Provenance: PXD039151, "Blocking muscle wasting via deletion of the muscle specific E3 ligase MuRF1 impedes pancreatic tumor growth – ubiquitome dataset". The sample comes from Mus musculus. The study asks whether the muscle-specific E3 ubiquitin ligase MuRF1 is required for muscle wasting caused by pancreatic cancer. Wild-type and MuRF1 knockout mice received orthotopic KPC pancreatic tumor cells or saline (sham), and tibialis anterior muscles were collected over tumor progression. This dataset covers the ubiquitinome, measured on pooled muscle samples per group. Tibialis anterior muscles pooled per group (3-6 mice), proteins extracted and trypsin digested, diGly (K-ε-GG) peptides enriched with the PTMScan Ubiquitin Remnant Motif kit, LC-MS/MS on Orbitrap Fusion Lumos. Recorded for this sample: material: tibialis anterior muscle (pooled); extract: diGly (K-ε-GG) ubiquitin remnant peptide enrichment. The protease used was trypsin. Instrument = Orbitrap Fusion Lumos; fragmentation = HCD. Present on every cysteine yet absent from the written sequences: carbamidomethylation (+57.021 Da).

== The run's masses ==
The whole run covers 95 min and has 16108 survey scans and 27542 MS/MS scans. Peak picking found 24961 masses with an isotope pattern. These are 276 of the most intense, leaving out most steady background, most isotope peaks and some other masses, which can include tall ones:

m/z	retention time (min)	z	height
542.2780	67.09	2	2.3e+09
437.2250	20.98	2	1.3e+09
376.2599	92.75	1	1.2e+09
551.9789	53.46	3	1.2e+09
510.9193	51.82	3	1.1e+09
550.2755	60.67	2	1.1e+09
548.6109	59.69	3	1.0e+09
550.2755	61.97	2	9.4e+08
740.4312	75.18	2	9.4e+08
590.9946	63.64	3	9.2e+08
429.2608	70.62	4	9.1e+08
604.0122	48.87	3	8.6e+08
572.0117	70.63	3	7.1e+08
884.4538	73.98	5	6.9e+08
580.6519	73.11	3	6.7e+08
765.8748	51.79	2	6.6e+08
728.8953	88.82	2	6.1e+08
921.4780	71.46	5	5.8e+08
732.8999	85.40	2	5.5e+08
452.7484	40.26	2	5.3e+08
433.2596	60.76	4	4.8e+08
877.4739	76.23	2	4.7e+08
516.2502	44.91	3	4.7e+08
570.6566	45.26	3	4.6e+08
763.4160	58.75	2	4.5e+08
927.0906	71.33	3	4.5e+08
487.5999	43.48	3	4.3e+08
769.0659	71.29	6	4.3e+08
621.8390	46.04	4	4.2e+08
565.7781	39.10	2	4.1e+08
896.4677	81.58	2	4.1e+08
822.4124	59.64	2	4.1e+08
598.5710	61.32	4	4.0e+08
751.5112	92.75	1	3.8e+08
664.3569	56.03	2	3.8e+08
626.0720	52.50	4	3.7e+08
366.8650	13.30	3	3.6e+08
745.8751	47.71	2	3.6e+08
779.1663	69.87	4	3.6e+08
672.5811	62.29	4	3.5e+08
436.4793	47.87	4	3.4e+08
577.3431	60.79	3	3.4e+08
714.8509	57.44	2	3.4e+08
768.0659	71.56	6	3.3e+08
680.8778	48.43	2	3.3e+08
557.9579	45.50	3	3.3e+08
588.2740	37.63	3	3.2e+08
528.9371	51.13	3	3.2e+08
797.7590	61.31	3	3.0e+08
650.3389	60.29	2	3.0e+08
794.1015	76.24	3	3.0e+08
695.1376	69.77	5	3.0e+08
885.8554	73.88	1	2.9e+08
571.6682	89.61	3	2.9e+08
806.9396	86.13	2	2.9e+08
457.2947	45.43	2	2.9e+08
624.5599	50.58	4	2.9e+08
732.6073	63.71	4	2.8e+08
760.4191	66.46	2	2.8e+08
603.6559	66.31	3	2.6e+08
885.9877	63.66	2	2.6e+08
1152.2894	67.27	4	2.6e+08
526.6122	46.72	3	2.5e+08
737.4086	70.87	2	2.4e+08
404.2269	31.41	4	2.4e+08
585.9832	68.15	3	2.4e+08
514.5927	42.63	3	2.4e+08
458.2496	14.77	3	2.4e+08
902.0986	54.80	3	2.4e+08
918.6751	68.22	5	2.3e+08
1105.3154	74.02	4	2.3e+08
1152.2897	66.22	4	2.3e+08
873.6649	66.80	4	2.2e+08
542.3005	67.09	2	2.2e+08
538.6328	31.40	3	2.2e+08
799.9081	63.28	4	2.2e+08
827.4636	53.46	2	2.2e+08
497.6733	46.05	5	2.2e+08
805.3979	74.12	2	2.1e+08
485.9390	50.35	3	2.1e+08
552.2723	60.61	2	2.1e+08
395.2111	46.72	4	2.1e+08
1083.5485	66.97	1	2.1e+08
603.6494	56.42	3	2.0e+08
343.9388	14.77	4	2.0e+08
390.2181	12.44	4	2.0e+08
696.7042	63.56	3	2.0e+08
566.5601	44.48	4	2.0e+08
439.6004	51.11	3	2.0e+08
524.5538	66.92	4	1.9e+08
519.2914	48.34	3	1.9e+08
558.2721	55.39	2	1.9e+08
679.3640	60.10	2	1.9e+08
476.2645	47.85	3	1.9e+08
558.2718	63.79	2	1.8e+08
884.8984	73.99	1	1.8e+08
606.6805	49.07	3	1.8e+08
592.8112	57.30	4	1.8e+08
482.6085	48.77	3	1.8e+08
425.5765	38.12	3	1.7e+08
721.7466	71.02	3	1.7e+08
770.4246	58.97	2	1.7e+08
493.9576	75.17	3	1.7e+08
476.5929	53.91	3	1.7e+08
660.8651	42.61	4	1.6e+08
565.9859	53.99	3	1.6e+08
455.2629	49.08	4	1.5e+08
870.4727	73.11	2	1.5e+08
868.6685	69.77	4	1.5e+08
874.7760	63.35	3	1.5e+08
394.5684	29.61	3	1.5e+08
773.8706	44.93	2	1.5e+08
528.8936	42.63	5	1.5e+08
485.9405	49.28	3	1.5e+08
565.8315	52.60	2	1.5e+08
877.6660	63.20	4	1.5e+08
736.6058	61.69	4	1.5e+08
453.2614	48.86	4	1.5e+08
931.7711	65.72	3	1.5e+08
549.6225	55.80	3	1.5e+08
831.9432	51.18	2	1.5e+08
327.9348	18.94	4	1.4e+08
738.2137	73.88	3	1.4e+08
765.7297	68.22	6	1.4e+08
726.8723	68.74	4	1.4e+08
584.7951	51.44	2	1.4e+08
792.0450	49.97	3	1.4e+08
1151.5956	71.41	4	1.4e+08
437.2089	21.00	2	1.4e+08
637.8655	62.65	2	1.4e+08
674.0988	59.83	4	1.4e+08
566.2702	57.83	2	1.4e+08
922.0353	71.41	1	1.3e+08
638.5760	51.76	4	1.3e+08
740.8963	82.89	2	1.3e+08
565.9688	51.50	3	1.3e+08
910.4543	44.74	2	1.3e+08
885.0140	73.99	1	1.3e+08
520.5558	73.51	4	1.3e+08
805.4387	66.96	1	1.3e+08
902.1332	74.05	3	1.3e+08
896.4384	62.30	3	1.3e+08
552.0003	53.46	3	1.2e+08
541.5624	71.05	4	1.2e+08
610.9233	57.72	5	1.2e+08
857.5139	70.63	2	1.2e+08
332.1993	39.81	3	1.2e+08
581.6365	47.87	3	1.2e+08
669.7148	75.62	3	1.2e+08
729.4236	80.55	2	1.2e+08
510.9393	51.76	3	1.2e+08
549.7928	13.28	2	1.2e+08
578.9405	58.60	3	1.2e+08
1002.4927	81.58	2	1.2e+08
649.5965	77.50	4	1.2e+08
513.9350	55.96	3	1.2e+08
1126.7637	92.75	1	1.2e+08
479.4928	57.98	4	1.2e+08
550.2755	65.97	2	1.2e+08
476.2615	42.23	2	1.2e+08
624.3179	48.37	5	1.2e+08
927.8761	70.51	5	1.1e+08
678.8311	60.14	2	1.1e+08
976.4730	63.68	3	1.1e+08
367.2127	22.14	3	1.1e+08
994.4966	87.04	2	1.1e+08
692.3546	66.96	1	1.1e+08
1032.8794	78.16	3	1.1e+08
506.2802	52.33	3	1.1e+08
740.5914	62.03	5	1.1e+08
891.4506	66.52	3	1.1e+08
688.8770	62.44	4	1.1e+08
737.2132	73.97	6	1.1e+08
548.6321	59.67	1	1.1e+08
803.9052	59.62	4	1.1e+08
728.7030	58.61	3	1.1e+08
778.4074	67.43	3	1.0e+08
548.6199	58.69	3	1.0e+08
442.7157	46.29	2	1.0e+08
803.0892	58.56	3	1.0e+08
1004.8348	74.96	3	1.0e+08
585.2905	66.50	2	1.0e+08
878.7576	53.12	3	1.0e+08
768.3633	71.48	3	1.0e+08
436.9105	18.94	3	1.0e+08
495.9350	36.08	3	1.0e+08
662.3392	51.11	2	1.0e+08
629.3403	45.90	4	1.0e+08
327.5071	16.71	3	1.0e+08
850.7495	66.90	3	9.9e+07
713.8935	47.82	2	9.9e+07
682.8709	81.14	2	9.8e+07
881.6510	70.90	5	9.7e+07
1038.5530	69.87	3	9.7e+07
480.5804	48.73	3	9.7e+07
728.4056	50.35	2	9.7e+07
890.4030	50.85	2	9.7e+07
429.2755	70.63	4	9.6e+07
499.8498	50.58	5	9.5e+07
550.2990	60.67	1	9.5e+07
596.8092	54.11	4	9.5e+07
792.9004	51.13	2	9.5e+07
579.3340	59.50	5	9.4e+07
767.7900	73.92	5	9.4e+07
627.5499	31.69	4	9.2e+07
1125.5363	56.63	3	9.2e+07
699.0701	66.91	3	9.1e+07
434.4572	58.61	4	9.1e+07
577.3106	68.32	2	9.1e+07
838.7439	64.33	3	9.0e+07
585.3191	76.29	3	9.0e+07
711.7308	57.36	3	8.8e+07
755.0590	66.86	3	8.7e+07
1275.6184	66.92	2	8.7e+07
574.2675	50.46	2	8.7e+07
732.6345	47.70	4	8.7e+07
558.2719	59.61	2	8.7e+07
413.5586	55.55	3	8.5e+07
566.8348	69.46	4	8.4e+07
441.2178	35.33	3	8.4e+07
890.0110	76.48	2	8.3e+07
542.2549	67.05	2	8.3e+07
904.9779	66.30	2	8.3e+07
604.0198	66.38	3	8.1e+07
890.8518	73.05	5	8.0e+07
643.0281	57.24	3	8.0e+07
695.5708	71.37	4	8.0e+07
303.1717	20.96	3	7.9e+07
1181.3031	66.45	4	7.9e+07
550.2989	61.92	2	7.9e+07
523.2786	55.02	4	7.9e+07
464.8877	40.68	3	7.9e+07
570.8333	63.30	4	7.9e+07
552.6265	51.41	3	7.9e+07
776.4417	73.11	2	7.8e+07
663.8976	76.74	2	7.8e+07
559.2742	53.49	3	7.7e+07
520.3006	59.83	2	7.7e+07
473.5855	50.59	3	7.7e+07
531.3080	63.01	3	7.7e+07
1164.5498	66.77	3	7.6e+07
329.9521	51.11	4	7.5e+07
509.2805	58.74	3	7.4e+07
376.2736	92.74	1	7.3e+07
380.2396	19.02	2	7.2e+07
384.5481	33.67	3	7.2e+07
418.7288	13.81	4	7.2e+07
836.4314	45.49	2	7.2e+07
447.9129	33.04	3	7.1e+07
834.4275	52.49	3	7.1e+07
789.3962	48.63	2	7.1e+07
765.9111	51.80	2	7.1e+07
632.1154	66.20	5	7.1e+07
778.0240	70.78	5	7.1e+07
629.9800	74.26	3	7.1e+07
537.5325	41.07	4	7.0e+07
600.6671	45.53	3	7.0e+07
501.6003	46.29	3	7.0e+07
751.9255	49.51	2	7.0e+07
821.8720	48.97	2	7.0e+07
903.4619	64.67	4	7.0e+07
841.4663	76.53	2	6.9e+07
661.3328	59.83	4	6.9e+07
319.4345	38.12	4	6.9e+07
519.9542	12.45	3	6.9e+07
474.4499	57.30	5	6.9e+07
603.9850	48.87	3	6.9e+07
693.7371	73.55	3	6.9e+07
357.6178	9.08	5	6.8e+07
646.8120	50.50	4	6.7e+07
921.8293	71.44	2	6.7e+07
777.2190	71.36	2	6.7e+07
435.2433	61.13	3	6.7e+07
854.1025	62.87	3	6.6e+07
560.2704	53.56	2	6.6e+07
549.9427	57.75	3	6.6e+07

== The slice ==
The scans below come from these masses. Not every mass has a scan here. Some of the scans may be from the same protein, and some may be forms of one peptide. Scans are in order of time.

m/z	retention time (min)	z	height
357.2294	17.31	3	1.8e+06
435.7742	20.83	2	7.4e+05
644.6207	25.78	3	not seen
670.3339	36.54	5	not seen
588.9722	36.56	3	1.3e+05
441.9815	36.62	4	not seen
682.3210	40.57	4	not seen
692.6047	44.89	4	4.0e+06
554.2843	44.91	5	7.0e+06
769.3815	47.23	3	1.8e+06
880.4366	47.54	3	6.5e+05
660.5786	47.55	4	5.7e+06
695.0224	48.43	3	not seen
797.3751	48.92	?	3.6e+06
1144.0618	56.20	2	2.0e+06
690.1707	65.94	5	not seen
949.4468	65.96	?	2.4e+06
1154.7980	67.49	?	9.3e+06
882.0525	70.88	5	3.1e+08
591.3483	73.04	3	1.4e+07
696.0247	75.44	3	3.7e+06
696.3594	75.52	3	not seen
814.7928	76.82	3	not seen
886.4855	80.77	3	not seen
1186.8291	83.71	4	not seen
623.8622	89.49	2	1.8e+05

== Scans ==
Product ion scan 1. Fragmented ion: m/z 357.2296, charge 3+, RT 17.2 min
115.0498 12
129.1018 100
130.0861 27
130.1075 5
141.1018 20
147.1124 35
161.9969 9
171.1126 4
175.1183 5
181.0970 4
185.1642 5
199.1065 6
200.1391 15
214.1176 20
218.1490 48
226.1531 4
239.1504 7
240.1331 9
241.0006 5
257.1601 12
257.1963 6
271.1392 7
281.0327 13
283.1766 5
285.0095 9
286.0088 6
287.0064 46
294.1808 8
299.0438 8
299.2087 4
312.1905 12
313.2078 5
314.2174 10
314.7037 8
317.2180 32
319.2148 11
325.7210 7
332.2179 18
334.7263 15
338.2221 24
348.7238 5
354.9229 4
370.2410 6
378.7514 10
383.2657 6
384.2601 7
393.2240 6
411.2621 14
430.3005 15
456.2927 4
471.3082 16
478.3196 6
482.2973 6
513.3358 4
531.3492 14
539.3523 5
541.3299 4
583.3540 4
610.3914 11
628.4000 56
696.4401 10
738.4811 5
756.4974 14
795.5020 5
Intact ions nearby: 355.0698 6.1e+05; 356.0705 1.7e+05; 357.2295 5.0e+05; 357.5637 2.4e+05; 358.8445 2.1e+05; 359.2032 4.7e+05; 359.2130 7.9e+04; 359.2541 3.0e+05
Interpreted peaks: 147.11 is y1; 218.15 is y2; 317.22 is y3; 430.30 is y4; 531.35 is y5; 628.40 is y6; 314.70 is y6²⁺; 756.50 is y7; 378.75 is y7²⁺; 129.10 is y1-H2O; 130.09 is y1-NH3; 200.14 is y2-H2O; 299.21 is y3-H2O; 513.34 is y5-H2O; 610.39 is y6-H2O; 738.48 is y7-H2O; 370.24 is y7-NH3²⁺; 294.18 is internal PTL-H2O; 312.19 is internal PTL; 411.26 is internal PTLV; 482.30 is internal PTLVA
Putative IDs:
1) AK(+114.04)KPTLVAK 99%

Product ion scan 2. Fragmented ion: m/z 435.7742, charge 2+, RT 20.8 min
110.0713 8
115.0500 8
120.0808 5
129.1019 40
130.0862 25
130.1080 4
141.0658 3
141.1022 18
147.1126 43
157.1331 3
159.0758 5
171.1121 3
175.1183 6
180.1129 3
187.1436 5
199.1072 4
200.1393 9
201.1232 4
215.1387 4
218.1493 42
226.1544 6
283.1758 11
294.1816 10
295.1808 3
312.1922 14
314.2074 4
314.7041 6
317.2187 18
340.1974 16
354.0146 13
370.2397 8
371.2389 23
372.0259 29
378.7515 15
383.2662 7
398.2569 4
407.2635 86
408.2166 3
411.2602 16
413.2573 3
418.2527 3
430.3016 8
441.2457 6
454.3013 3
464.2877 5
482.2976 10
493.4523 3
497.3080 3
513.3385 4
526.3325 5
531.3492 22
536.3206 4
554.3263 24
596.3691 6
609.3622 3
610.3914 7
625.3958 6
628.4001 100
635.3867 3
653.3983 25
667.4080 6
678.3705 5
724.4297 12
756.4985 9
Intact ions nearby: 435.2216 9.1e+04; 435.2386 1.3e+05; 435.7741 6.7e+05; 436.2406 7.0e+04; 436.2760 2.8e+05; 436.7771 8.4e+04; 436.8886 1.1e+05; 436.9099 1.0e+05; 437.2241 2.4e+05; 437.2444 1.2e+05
Relative to scan 1, the neutral mass is about 199.13 Da lighter. The peaks in common include scan 1's y1, y2, y3, y4, y5, y6 and y6²⁺.
Interpreted peaks: 147.11 is y1; 218.15 is y2; 317.22 is y3; 430.30 is y4; 531.35 is y5; 628.40 is y6; 314.70 is y6²⁺; 340.20 is b2; 441.25 is b3; 554.33 is b4; 653.40 is b5; 724.43 is b6; 129.10 is y1-H2O; 130.09 is y1-NH3; 200.14 is y2-H2O; 201.12 is y2-NH3; 513.34 is y5-H2O; 610.39 is y6-H2O; 536.32 is b4-H2O; 635.39 is b5-H2O; 526.33 is a4; 171.11 is internal VA; 187.14 is internal TL-CO; 199.11 is internal PT; 215.14 is internal TL; 294.18 is internal PTL-H2O; 312.19 is internal PTL; 314.21 is internal TLV; 411.26 is internal PTLV; 482.30 is internal PTLVA
Putative IDs:
1) K(+114.04)PTLVAK 99%

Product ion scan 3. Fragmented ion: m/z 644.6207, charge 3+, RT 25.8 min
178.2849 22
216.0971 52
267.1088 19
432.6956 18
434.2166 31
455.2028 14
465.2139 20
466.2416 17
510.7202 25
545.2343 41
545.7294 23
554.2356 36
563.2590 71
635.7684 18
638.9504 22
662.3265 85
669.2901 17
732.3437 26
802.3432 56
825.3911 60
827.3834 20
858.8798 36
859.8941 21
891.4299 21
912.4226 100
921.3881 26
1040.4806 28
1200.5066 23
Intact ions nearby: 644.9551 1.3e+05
Interpreted peaks: 434.22 is y3; 563.26 is y4; 662.33 is y5; 825.39 is y6; 912.42 is y7; 1040.48 is y8; 1200.51 is y9; 669.29 is y10²⁺; 802.34 is y12²⁺; 858.88 is y13²⁺; 216.10 is b2; 466.24 is b4; 732.34 is b6; 510.72 is b8²⁺; 554.24 is b9²⁺; 635.77 is b10²⁺; 545.23 is b9-H2O²⁺; 638.95 is precursor-NH3³⁺; 267.11 is internal HE
Putative IDs:
1) TNIHEHCQSYVEMQR 99%

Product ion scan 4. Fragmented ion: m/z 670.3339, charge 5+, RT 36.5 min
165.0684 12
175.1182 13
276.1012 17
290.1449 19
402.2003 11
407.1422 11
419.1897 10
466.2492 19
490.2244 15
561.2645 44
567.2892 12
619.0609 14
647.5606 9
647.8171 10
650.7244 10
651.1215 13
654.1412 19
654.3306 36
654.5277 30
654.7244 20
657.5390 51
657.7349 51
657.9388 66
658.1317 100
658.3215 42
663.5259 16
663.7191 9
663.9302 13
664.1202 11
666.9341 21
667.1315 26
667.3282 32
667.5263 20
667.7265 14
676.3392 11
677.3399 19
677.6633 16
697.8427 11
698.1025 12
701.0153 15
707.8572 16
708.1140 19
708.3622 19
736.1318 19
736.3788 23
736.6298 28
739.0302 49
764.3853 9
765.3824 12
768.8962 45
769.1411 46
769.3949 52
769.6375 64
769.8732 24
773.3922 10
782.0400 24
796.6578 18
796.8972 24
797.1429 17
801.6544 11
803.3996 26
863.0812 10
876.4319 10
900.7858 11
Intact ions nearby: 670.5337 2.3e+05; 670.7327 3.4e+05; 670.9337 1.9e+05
Interpreted peaks: no assignments
Putative IDs: no confident match

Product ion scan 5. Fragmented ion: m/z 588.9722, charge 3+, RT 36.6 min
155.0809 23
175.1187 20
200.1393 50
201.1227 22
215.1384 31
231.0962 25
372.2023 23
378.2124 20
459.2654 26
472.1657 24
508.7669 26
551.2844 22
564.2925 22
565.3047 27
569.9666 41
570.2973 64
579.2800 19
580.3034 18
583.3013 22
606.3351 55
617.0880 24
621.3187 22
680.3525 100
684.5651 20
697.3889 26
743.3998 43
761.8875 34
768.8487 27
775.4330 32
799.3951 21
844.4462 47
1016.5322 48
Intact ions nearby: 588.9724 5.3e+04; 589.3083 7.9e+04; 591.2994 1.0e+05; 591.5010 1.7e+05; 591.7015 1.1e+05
Interpreted peaks: 175.12 is y1; 459.27 is y4; 606.34 is y5; 743.40 is y6; 372.20 is y6²⁺; 844.45 is y7; 1016.53 is y9; 508.77 is y9²⁺; 565.30 is y10²⁺; 680.35 is y12²⁺; 761.89 is y13²⁺; 621.32 is y11-NH3²⁺; 378.21 is a2; 583.30 is precursor-NH3³⁺; 215.14 is internal IT; 231.10 is internal TE
Putative IDs:
1) K(+114.04)YTEITATHFQGVR 99%

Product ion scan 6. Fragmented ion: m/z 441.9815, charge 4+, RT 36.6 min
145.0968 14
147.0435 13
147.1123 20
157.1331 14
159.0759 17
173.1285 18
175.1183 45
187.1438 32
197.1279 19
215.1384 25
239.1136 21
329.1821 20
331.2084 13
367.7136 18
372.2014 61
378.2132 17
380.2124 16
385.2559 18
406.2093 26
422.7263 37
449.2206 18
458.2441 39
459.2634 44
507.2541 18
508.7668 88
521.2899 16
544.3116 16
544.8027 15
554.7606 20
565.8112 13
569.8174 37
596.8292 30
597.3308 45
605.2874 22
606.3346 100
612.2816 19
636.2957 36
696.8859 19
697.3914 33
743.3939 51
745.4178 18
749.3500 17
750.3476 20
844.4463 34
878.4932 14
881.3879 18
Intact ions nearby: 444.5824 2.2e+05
Same neutral mass as scan 5, in a different charge state and at about the same time. Recurring here: scan 5's y1, y4, y5, y6, y6²⁺, y7 and y9²⁺.
Interpreted peaks: 175.12 is y1; 331.21 is y3; 459.26 is y4; 606.33 is y5; 743.39 is y6; 372.20 is y6²⁺; 844.45 is y7; 422.73 is y7²⁺; 458.24 is y8²⁺; 508.77 is y9²⁺; 406.21 is b2; 507.25 is b3; 636.30 is b4; 378.21 is a2; 187.14 is internal IT-CO; 197.13 is internal IT-H2O; 215.14 is internal IT; 239.11 is internal TH
Putative IDs:
1) K(+114.04)YTEITATHFQGVR 99%

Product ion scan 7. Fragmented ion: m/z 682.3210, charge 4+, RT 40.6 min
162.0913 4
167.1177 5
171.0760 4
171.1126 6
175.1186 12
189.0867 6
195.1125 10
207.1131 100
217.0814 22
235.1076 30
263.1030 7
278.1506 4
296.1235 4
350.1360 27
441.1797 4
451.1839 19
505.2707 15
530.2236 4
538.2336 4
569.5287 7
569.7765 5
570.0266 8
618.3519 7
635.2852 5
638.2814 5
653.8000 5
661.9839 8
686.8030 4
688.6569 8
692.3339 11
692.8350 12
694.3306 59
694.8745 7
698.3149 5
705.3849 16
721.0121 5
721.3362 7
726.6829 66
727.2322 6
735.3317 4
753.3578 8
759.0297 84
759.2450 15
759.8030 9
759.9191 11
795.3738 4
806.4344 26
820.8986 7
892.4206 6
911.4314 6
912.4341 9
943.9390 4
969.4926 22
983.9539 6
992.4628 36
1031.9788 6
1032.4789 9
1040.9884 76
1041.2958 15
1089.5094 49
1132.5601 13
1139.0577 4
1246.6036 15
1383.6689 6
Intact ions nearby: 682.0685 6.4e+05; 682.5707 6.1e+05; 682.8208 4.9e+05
Interpreted peaks: no assignments
Putative IDs: unknown
Some peaks fit a peptide that may have been co-isolated: SFDTPPPPMDEKHNYYTSISKDR, charge 4, m/z 682.07; its peaks: 175.12 is y1; 235.11 is b2; 350.14 is b3; 451.18 is b4; 505.27 is y4; 705.38 is y6; 806.43 is y7; 1132.56 is y9; 1246.60 is y10; 1383.67 is y11

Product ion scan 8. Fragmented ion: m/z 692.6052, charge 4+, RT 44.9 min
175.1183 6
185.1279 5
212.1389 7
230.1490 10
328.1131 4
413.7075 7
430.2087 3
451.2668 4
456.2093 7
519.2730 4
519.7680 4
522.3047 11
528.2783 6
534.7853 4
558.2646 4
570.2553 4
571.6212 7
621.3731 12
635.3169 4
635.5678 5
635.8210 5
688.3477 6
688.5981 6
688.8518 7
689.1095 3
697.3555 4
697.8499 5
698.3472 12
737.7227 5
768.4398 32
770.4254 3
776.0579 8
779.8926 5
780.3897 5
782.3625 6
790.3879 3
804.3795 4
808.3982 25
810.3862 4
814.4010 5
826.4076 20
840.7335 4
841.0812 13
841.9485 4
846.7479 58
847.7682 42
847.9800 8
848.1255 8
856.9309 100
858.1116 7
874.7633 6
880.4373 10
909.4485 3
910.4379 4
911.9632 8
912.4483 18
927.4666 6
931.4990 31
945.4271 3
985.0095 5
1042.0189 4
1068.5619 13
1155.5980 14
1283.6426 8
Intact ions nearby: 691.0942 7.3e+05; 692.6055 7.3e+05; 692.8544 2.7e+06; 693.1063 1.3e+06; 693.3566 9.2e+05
Interpreted peaks: 175.12 is y1; 451.27 is y3; 522.30 is y4; 621.37 is y5; 768.44 is y6; 931.50 is y7; 1068.56 is y8; 534.79 is y8²⁺; 1155.60 is y9; 1283.64 is y10; 779.89 is y12²⁺; 808.40 is y13²⁺; 856.93 is y14²⁺; 571.62 is y14³⁺; 985.01 is y16²⁺; 1042.02 is y17²⁺; 737.72 is y18³⁺; 776.06 is y19³⁺; 814.40 is y20³⁺; 846.75 is y21³⁺; 635.32 is y21⁴⁺; 880.44 is y22³⁺; 230.15 is b2; 528.28 is b9²⁺; 697.36 is y11-H2O²⁺; 697.85 is y11-NH3²⁺; 911.96 is y15-H2O²⁺; 912.45 is y15-NH3²⁺; 212.14 is b2-H2O; 782.36 is b7-NH3; 519.27 is b9-H2O²⁺; 519.77 is b9-NH3²⁺; 910.44 is b16-NH3²⁺; 688.35 is precursor-NH3⁴⁺; 185.13 is internal AL; 328.11 is internal PDD; 430.21 is internal QPGF; 456.21 is internal PDDK; 558.26 is internal PGFQQ; 570.26 is internal PDDKN; 698.35 is internal PDDKNK; 635.57 is y21⁴⁺+i; 635.82 is y21⁴⁺+2i; 688.60 is precursor-NH3⁴⁺+i; 688.85 is precursor-NH3⁴⁺+2i; 780.39 is y12²⁺+i
Putative IDs:
1) KTPDDKNKQPGFQQSHYFVALYR 99%

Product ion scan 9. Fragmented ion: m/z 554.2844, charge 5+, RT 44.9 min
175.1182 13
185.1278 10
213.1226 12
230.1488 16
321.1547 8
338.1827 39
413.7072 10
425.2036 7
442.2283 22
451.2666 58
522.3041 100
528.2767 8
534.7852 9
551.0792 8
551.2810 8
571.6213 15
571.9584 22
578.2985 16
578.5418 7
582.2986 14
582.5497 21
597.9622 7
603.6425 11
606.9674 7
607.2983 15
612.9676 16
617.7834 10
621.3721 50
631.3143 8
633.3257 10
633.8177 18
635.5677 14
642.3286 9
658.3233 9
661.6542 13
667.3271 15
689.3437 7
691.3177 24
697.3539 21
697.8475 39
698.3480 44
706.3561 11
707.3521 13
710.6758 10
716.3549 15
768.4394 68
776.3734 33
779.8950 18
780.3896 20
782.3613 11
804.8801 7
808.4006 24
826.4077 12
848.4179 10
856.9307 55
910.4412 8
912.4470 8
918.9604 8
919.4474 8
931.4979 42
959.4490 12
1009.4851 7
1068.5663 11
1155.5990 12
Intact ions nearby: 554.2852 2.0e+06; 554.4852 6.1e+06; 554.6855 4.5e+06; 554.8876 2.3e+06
Same neutral mass as scan 8, in a different charge state and at about the same time. Recurring here: that scan's y7, y8, y8²⁺, y9, y12²⁺, y13²⁺, y14²⁺ and y14³⁺.
Interpreted peaks: 175.12 is y1; 338.18 is y2; 451.27 is y3; 522.30 is y4; 621.37 is y5; 768.44 is y6; 931.50 is y7; 1068.57 is y8; 534.79 is y8²⁺; 1155.60 is y9; 578.30 is y9²⁺; 642.33 is y10²⁺; 706.36 is y11²⁺; 779.90 is y12²⁺; 808.40 is y13²⁺; 856.93 is y14²⁺; 571.62 is y14³⁺; 230.15 is b2; 442.23 is b4; 528.28 is b9²⁺; 918.96 is b16²⁺; 612.97 is b16³⁺; 667.33 is b17³⁺; 716.35 is b18³⁺; 321.15 is y2-NH3; 633.33 is y10-H2O²⁺; 633.82 is y10-NH3²⁺; 697.35 is y11-H2O²⁺; 697.85 is y11-NH3²⁺; 848.42 is y14-NH3²⁺; 912.45 is y15-NH3²⁺; 213.12 is b2-NH3; 425.20 is b4-NH3; 782.36 is b7-NH3; 910.44 is b16-NH3²⁺; 185.13 is internal AL; 698.35 is internal PDDKNK; 571.96 is y14³⁺+i; 780.39 is y12²⁺+i
Putative IDs:
1) KTPDDKNKQPGFQQSHYFVALYR 99%

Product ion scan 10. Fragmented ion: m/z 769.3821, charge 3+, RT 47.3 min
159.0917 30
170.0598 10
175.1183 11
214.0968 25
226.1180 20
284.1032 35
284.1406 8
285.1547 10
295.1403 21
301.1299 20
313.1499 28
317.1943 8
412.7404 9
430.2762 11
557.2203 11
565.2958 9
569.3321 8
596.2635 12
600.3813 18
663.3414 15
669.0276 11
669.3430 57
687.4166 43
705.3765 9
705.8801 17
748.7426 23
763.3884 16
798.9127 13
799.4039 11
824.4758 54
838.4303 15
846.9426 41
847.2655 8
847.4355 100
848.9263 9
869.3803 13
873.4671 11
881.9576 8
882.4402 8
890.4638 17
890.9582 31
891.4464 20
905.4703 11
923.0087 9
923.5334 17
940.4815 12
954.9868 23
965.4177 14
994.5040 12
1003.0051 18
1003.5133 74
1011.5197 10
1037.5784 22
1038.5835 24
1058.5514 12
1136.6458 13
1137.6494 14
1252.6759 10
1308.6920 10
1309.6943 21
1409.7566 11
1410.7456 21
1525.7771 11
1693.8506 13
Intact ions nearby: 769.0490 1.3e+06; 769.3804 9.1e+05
Interpreted peaks: 175.12 is y1; 317.19 is y3; 430.28 is y4; 600.38 is y6; 687.42 is y7; 824.48 is y8; 412.74 is y8²⁺; 923.53 is y9; 1038.58 is y10; 1137.65 is y11; 569.33 is y11²⁺; 1252.68 is y12; 1309.69 is y13; 1410.75 is y14; 705.88 is y14²⁺; 1525.78 is y15; 763.39 is y15²⁺; 798.91 is y16²⁺; 1693.85 is y17; 847.44 is y17²⁺; 890.96 is y18²⁺; 954.99 is y20²⁺; 1003.51 is y21²⁺; 669.34 is y21³⁺; 301.13 is b2; 838.43 is y17-H2O²⁺; 881.96 is y18-H2O²⁺; 882.44 is y18-NH3²⁺; 994.50 is y21-H2O²⁺; 284.10 is b2-NH3; 226.12 is internal PGA; 557.22 is internal PADTGD; 159.09 is imm(W)
Putative IDs:
1) WNPGASPADTGDVN(+0.98)VHSGIIAAR 90%

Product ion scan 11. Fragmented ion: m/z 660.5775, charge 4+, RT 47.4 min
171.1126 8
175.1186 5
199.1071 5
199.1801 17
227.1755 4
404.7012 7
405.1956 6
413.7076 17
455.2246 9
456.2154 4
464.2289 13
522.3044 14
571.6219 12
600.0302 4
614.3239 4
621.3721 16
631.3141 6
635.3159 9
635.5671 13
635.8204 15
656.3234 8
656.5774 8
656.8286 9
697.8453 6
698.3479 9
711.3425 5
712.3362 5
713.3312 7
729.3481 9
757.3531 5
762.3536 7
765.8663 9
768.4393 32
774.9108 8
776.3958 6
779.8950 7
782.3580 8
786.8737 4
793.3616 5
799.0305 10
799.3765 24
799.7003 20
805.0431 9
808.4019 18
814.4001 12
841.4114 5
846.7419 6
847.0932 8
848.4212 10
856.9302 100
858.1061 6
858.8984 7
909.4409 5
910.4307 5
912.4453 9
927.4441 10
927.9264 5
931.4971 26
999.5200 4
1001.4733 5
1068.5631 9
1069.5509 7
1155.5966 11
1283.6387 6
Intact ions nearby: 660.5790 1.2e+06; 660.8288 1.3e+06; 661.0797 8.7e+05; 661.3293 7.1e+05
Compared with scan 9, this peptide measures about 128.10 Da lighter. Shared peaks include scan 9's y6, y7, y8, y9, y12²⁺, y13²⁺, y14²⁺ and y14³⁺. Shifted by that mass, divided by the ion's charge: scan 9's b9²⁺ to 464.23 (b8²⁺ here).
Interpreted peaks: 175.12 is y1; 522.30 is y4; 621.37 is y5; 768.44 is y6; 931.50 is y7; 1068.56 is y8; 1155.60 is y9; 1283.64 is y10; 779.90 is y12²⁺; 808.40 is y13²⁺; 856.93 is y14²⁺; 571.62 is y14³⁺; 814.40 is y20³⁺; 846.74 is y21³⁺; 635.32 is y21⁴⁺; 199.11 is b2; 927.44 is b8; 464.23 is b8²⁺; 697.85 is y11-NH3²⁺; 848.42 is y14-NH3²⁺; 912.45 is y15-NH3²⁺; 782.36 is b7-NH3; 909.44 is b8-H2O; 910.43 is b8-NH3; 455.22 is b8-H2O²⁺; 927.93 is b16-NH3²⁺; 171.11 is a2; 656.32 is precursor-NH3⁴⁺; 698.35 is internal PDDKNK; 635.57 is y21⁴⁺+i; 635.82 is y21⁴⁺+2i; 656.58 is precursor-NH3⁴⁺+i; 656.83 is precursor-NH3⁴⁺+2i
Putative IDs:
1) TPDDKNKQPGFQQSHYFVALYR 99%

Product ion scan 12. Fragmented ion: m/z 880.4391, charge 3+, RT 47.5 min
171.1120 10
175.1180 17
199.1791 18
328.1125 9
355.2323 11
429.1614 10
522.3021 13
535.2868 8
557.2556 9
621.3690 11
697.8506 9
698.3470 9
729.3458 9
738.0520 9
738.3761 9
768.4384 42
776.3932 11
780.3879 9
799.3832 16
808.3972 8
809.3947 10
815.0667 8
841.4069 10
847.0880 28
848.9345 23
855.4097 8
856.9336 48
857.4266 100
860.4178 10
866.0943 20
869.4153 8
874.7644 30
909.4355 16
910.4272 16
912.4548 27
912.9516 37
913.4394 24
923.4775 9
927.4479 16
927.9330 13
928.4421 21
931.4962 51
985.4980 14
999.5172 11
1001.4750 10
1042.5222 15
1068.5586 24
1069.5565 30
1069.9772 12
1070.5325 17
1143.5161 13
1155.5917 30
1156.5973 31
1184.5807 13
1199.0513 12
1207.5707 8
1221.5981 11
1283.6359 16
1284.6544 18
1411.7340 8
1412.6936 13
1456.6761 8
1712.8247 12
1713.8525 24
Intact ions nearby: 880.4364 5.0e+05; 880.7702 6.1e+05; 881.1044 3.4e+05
Same neutral mass as scan 11, in a different charge state and at about the same time. Recurring here: that scan's y5, y6, y7, y8, y9, y10, y13²⁺ and y14²⁺.
Interpreted peaks: 175.12 is y1; 522.30 is y4; 621.37 is y5; 768.44 is y6; 931.50 is y7; 1068.56 is y8; 1155.59 is y9; 1283.64 is y10; 808.40 is y13²⁺; 1712.82 is y14; 856.93 is y14²⁺; 429.16 is b4; 557.26 is b5; 799.38 is b7; 927.45 is b8; 697.85 is y11-NH3²⁺; 912.45 is y15-NH3²⁺; 909.44 is b8-H2O; 910.43 is b8-NH3; 927.93 is b16-NH3²⁺; 171.11 is a2; 874.76 is precursor-NH3³⁺; 328.11 is internal PDD; 698.35 is internal PDDKNK; 912.95 is y15-NH3²⁺+i; 928.44 is b16-NH3²⁺+i; 1069.56 is y8+i; 1156.60 is y9+i
Putative IDs:
1) TPDDKNKQPGFQQSHYFVALYR 99%

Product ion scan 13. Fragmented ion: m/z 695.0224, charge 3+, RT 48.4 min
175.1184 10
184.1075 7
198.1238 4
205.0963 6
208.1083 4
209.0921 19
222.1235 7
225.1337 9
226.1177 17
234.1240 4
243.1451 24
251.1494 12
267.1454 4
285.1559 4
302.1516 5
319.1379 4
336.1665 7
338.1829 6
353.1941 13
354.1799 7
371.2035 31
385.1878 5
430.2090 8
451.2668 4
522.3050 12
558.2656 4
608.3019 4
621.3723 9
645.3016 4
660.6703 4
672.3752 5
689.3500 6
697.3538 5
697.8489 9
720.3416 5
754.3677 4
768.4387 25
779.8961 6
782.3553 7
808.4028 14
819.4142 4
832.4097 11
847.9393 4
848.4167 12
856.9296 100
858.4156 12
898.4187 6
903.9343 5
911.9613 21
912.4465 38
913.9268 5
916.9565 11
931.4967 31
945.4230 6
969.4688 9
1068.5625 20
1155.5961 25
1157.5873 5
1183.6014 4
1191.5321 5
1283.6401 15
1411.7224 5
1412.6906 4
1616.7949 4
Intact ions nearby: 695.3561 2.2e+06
Against scan 11, this peptide measures about 556.24 Da lighter. Shared peaks include that scan's y6, y7, y8, y9, y10, y12²⁺, y13²⁺ and y14²⁺. Moved by the same mass: scan 11's b8 to 371.20 (b3 here).
Interpreted peaks: 175.12 is y1; 338.18 is y2; 451.27 is y3; 522.31 is y4; 621.37 is y5; 768.44 is y6; 931.50 is y7; 1068.56 is y8; 1155.60 is y9; 1283.64 is y10; 1411.72 is y11; 779.90 is y12²⁺; 808.40 is y13²⁺; 856.93 is y14²⁺; 243.15 is b2; 371.20 is b3; 697.35 is y11-H2O²⁺; 697.85 is y11-NH3²⁺; 848.42 is y14-NH3²⁺; 911.96 is y15-H2O²⁺; 912.45 is y15-NH3²⁺; 225.13 is b2-H2O; 226.12 is b2-NH3; 353.19 is b3-H2O; 354.18 is b3-NH3; 689.35 is precursor-NH3³⁺; 205.10 is internal GF; 302.15 is internal PGF; 430.21 is internal QPGF; 558.27 is internal PGFQQ; 645.30 is internal PGFQQS
Putative IDs:
1) NKQPGFQQSHYFVALYR 99%

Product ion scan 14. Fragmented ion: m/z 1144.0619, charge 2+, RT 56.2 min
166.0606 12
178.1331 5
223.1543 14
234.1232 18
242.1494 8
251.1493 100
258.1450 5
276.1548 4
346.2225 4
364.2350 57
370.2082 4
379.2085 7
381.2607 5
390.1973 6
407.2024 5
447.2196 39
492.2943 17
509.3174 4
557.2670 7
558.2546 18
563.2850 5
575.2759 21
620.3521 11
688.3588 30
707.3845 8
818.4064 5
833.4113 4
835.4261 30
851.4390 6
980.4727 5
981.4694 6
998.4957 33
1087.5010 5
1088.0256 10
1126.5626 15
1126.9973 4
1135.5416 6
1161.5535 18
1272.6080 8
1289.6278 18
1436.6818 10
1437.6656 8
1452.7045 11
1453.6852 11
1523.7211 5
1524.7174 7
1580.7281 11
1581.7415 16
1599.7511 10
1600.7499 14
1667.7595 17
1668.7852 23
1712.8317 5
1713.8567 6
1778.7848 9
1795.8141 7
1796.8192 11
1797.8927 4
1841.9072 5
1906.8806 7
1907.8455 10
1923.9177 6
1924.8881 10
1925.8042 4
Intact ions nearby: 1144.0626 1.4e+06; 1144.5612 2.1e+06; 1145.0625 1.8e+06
Interpreted peaks: 276.15 is y2; 390.20 is y3; 447.22 is y4; 575.28 is y5; 688.36 is y6; 835.43 is y7; 1161.55 is y9; 1436.68 is y11; 1523.72 is y12; 1580.73 is y13; 1667.76 is y14; 1795.81 is y15; 1923.92 is y16; 1087.50 is y18²⁺; 251.15 is b2; 364.24 is b3; 492.29 is b4; 620.35 is b5; 707.38 is b6; 851.44 is b8; 998.50 is b9; 1126.56 is b10; 1289.63 is b11; 1452.70 is b12; 1599.75 is b13; 1712.83 is b14; 258.15 is y2-H2O; 557.27 is y5-H2O; 558.25 is y5-NH3; 818.41 is y7-NH3; 980.47 is y8-H2O; 1778.78 is y15-NH3; 1906.88 is y16-NH3; 346.22 is b3-H2O; 833.41 is b8-H2O; 981.47 is b9-NH3; 1272.61 is b11-NH3; 1581.74 is b13-H2O; 223.15 is a2; 1135.54 is precursor-NH3²⁺; 242.15 is internal LQ; 370.21 is internal LQQ; 379.21 is internal HLQ; 1524.72 is y12+i; 1600.75 is b13+i; 1796.82 is y15+i
Putative IDs:
1) LHLQQSGSFQYYFLQGNEK 99%

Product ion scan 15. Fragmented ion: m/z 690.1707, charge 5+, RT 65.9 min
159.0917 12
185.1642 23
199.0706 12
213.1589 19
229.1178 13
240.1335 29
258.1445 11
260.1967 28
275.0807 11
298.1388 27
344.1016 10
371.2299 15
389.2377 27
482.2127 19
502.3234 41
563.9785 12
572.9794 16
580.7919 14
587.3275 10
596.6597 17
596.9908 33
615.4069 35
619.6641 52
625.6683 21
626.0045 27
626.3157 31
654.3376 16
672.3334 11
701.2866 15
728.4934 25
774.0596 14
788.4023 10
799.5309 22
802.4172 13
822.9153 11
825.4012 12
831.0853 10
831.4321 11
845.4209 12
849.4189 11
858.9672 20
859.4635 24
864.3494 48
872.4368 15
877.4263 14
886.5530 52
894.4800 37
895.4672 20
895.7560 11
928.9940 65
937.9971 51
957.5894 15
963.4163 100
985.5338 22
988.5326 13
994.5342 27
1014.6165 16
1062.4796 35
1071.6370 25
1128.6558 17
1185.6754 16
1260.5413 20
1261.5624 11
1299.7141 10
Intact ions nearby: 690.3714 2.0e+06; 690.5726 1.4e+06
Interpreted peaks: 260.20 is y2; 389.24 is y3; 502.32 is y4; 615.41 is y5; 728.49 is y6; 799.53 is y7; 886.55 is y8; 957.59 is y9; 1014.62 is y10; 1071.64 is y11; 1128.66 is y12; 1185.68 is y13; 1299.71 is y14; 213.16 is b2; 988.53 is b9; 802.42 is b15²⁺; 858.97 is b16²⁺; 572.98 is b16³⁺; 894.48 is b17²⁺; 596.66 is b17³⁺; 938.00 is b18²⁺; 625.67 is b18³⁺; 994.53 is b19²⁺; 371.23 is y3-H2O; 928.99 is b18-H2O²⁺; 985.53 is b19-H2O²⁺; 185.16 is a2; 240.13 is internal EK-H2O; 258.14 is internal EK; 275.08 is internal CN; 596.99 is b17³⁺+i; 626.00 is b18³⁺+i; 859.46 is b16²⁺+i
Putative IDs:
1) IVVHM(+15.99)AHALKPGEFGLASICNGGGGASALLIEKL 98%

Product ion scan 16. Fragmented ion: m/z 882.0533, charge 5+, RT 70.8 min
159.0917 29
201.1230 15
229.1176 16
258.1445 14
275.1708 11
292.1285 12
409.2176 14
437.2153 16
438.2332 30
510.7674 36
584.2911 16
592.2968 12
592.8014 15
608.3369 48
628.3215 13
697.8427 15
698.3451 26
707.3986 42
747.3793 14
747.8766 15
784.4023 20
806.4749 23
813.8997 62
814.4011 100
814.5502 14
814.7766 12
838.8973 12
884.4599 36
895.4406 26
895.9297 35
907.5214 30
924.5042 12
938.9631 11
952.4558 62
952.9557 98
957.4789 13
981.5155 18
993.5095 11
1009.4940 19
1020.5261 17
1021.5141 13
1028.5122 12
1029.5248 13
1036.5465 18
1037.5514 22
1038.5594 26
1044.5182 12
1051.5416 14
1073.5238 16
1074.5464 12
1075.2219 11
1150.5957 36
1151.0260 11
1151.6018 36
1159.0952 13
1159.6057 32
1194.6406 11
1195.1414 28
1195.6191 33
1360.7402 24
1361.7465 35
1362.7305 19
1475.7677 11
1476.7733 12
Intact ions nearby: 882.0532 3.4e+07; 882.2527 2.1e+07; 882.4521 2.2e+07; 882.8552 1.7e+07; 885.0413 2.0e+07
Interpreted peaks: no assignments
Putative IDs: unassigned
Some peaks fit a peptide that may have been co-isolated: VEAHFSLVHYAGTVDYNIAGWLDKNKDPLNETVVGLYQK, charge 5, m/z 881.65; its peaks: 229.12 is b2; 275.17 is y2; 437.22 is b4; 438.23 is y3; 608.34 is y5; 784.40 is b7; 806.47 is y7; 907.52 is y8; 1020.53 is b9; 1360.74 is y12; 1475.77 is y13

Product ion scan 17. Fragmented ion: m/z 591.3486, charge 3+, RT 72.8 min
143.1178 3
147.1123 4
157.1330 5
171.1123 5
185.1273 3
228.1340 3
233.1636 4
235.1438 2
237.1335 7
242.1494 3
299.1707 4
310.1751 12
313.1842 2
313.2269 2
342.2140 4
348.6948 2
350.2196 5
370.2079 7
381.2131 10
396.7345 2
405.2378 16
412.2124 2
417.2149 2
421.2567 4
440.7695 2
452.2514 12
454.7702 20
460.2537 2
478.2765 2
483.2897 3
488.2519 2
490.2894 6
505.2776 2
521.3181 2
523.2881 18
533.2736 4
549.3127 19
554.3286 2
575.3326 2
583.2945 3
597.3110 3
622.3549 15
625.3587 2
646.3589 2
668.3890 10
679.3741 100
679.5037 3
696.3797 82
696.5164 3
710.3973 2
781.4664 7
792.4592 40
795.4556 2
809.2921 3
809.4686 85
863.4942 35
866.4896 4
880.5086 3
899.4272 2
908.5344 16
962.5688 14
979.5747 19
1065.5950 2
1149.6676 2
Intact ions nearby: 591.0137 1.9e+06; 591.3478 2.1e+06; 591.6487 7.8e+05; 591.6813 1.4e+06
Interpreted peaks: no assignments
Putative IDs: unknown
Some peaks fit a peptide that may have been co-isolated: VHIAGAFIVALGVAAAYK, charge 3, m/z 591.01; its peaks: 147.11 is y1; 237.13 is b2; 310.18 is y2; 350.22 is b3; 381.21 is y3; 421.26 is b4; 452.25 is y4; 478.28 is b5; 523.29 is y5; 549.31 is b6; 622.35 is y6; 679.37 is y7; 696.38 is b7; 792.46 is y8; 809.47 is b8; 863.49 is y9; 908.53 is b9; 962.57 is y10; 979.57 is b10

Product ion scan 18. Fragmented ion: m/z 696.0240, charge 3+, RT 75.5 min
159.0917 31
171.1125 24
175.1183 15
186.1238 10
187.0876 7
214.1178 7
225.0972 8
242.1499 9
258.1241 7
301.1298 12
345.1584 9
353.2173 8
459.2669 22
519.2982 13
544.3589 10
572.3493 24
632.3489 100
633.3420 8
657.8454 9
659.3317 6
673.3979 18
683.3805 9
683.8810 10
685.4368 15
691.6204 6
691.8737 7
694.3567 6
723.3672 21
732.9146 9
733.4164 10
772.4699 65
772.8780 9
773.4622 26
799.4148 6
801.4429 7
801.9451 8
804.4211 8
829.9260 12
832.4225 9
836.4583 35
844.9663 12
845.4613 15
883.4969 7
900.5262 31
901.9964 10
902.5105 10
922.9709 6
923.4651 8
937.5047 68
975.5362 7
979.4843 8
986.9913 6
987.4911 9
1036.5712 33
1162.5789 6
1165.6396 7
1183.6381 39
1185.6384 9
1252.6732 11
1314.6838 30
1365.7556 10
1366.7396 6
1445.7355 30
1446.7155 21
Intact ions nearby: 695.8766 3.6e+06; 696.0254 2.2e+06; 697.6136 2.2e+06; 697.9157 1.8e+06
Interpreted peaks: 175.12 is y1; 544.36 is y4; 673.40 is y5; 836.46 is y6; 937.50 is y7; 1036.57 is y8; 1183.64 is y9; 1314.68 is y10; 657.85 is y10²⁺; 1445.74 is y11; 723.37 is y11²⁺; 829.93 is y13²⁺; 922.97 is y14²⁺; 986.99 is y16²⁺; 171.11 is b2; 242.15 is b3; 1165.64 is y9-H2O; 345.16 is internal NVM; 159.09 is imm(W); 923.47 is y14²⁺+i; 987.49 is y16²⁺+i
Putative IDs:
1) LGAWNVMMFVTYEQLKR 99%

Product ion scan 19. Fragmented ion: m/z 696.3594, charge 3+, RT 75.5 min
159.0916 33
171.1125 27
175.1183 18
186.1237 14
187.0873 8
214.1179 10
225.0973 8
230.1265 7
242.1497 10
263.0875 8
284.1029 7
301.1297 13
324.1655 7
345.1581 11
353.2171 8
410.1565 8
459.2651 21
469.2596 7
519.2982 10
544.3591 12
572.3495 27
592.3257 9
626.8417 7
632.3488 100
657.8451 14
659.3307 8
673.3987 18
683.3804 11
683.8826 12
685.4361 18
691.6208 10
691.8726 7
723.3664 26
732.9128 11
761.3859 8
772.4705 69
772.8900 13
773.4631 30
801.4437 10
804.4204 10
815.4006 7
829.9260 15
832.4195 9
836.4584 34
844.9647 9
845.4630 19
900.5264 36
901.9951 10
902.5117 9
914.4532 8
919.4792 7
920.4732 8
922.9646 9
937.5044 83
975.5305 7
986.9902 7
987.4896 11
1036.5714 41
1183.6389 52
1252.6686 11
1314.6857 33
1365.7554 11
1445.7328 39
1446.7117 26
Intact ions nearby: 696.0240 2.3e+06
Interpreted peaks: 175.12 is y1; 544.36 is y4; 673.40 is y5; 836.46 is y6; 937.50 is y7; 469.26 is y7²⁺; 1036.57 is y8; 1183.64 is y9; 592.33 is y9²⁺; 1314.69 is y10; 657.85 is y10²⁺; 1445.73 is y11; 723.37 is y11²⁺; 772.89 is y12²⁺; 829.93 is y13²⁺; 922.96 is y14²⁺; 986.99 is y16²⁺; 171.11 is b2; 242.15 is b3; 920.47 is y7-NH3; 914.45 is y14-NH3²⁺; 186.12 is internal NV-CO; 214.12 is internal NV; 263.09 is internal MM; 301.13 is internal WN; 345.16 is internal NVM; 410.16 is internal MMF; 159.09 is imm(W); 987.49 is y16²⁺+i
Putative IDs:
1) LGAWNVMMFVTYEQLKR as its M+1 isotope 99%

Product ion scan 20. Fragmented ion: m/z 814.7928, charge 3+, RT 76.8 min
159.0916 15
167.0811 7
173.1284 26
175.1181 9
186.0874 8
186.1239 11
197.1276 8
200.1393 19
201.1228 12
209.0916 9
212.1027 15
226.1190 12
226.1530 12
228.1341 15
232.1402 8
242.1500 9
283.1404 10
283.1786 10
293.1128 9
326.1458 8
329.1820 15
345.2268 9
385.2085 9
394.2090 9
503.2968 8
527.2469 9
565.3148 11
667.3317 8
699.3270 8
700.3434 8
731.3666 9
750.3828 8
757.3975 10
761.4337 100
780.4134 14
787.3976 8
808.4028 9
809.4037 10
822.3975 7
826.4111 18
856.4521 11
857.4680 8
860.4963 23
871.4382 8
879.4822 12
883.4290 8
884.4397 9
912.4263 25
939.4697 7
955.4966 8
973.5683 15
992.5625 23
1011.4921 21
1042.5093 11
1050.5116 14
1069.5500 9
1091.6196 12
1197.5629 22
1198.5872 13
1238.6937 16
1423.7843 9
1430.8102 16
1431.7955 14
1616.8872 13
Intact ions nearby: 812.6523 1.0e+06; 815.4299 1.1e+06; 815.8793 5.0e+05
Interpreted peaks: 175.12 is y1; 345.23 is y3; 565.31 is y5; 761.43 is y7; 860.50 is y8; 973.57 is y9; 1430.81 is y13; 1616.89 is y14; 201.12 is b2; 329.18 is b3; 1069.55 is b10; 173.13 is a2; 385.21 is internal DGLV; 159.09 is imm(W)
Putative IDs:
1) SIQLDGLVWGASK(+114.04)LVPVGYGIR 90%

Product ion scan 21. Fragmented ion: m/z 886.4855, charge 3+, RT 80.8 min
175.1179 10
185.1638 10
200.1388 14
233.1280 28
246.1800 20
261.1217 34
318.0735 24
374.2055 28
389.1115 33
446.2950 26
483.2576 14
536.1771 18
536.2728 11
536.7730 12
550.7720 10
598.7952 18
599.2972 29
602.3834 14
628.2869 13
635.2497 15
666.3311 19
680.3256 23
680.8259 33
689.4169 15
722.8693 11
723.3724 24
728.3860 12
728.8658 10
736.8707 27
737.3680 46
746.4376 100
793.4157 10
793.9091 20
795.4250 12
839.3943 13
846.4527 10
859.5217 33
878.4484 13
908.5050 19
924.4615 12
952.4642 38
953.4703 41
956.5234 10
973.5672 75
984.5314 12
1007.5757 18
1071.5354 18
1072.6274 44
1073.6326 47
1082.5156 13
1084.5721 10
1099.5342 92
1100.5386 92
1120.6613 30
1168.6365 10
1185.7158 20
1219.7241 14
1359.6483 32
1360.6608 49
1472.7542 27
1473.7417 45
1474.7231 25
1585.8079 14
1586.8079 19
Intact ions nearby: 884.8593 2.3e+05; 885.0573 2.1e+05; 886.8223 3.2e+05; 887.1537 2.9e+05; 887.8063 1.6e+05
Interpreted peaks: 246.18 is y2; 446.30 is y4; 602.38 is y6; 689.42 is y7; 746.44 is y8; 859.52 is y9; 973.57 is y10; 1072.63 is y11; 1185.72 is y12; 628.29 is b5; 839.39 is b7; 952.46 is b8; 1099.53 is b9; 598.80 is b10²⁺; 1359.65 is b11; 680.33 is b11²⁺; 1472.75 is b12; 736.87 is b12²⁺; 1585.81 is b13; 793.42 is b13²⁺; 956.52 is b16²⁺; 1082.52 is b9-NH3; 924.46 is a8; 1071.54 is a9; 233.13 is internal PY-CO; 261.12 is internal PY; 374.21 is internal PYL; 680.83 is b11²⁺+i; 737.37 is b12²⁺+i; 953.47 is b8+i; 1073.63 is y11+i; 1100.54 is b9+i; 1360.66 is b11+i; 1586.81 is b13+i
Putative IDs:
1) FQTNHPNIFPYLLVNIGSGVSIVK 99%

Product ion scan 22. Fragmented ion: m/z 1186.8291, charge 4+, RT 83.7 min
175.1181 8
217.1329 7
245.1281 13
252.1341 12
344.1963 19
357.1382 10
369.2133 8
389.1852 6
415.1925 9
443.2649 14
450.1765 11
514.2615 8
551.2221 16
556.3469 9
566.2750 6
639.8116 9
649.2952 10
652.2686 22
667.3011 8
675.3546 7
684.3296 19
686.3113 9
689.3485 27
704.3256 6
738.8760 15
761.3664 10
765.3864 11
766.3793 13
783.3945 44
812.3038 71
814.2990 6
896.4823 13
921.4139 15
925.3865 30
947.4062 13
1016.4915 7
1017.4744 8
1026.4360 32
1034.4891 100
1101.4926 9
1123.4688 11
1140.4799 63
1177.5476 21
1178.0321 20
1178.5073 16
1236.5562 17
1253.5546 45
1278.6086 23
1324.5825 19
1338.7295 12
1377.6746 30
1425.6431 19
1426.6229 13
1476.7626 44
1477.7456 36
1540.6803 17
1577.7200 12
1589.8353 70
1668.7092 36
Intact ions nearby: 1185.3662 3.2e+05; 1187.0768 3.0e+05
Interpreted peaks: no assignments
Putative IDs: no confident match

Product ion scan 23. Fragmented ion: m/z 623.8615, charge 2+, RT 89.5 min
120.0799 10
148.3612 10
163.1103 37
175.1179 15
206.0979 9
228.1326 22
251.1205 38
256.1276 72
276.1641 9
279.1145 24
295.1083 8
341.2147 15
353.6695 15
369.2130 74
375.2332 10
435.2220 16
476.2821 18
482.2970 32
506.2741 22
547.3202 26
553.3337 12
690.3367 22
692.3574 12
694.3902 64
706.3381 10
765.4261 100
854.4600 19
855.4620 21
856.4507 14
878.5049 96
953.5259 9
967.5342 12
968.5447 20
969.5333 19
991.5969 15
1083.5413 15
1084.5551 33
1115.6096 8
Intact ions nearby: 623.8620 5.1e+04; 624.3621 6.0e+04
Interpreted peaks: 175.12 is y1; 476.28 is y4; 547.32 is y5; 694.39 is y6; 765.43 is y7; 878.50 is y8; 991.60 is y9; 256.13 is b2; 369.21 is b3; 482.30 is b4; 553.33 is b5; 228.13 is a2; 341.21 is a3; 120.08 is imm(F)
Putative IDs:
1) (+27.99)-NIILAFASTLR 90%

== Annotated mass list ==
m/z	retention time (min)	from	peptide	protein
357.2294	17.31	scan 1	AK(+114.04)KPTLVAK	Eef1d
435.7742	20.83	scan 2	K(+114.04)PTLVAK	Eef1d
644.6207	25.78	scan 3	TNIHEHCQSYVEMQR	Stac3
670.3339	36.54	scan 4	not assigned	-
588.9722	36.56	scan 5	K(+114.04)YTEITATHFQGVR	Agl
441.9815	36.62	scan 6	K(+114.04)YTEITATHFQGVR	Agl
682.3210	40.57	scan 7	not assigned	-
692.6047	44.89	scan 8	KTPDDKNKQPGFQQSHYFVALYR	Stac3
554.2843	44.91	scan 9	KTPDDKNKQPGFQQSHYFVALYR	Stac3
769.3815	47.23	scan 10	WNPGASPADTGDVN(+0.98)VHSGIIAAR	Agl
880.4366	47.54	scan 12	TPDDKNKQPGFQQSHYFVALYR	Stac3
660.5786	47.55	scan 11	TPDDKNKQPGFQQSHYFVALYR	Stac3
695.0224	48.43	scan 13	NKQPGFQQSHYFVALYR	Stac3
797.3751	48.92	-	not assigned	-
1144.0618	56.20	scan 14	LHLQQSGSFQYYFLQGNEK	Agl
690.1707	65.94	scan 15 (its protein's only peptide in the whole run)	IVVHM(+15.99)AHALKPGEFGLASICNGGGGASALLIEKL	Acat1 (rests on one peptide)
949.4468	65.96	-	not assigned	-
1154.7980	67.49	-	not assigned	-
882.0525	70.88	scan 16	not assigned	-
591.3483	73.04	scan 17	not assigned	-
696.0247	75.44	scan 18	LGAWNVMMFVTYEQLKR	Ucp3
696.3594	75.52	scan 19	LGAWNVMMFVTYEQLKR as its M+1 isotope	Ucp3
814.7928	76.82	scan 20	SIQLDGLVWGASK(+114.04)LVPVGYGIR	Eef1d
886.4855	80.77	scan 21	FQTNHPNIFPYLLVNIGSGVSIVK	Pank4
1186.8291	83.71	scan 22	not assigned	-
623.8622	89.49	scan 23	(+27.99)-NIILAFASTLR	Agl

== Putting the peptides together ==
- Scans 1, 2 and 20: 3 peptides of Elongation factor 1-delta (Eef1d, P57776). These scans cover residues 187-195 and 220-241 of its 281 residues.
- Scans 3, 8, 9, 11, 12 and 13: 4 peptides of SH3 and cysteine-rich domain-containing protein 3 (Stac3, Q8BZ71). These scans cover residues 124-138 and 231-253 of its 360 residues.
- Scans 5, 6, 10, 14 and 23: 4 peptides of Glycogen debranching enzyme (Agl, F8VPN4). These scans cover residues 83-101, 511-524, 680-702 and 1122-1132 of its 1532 residues.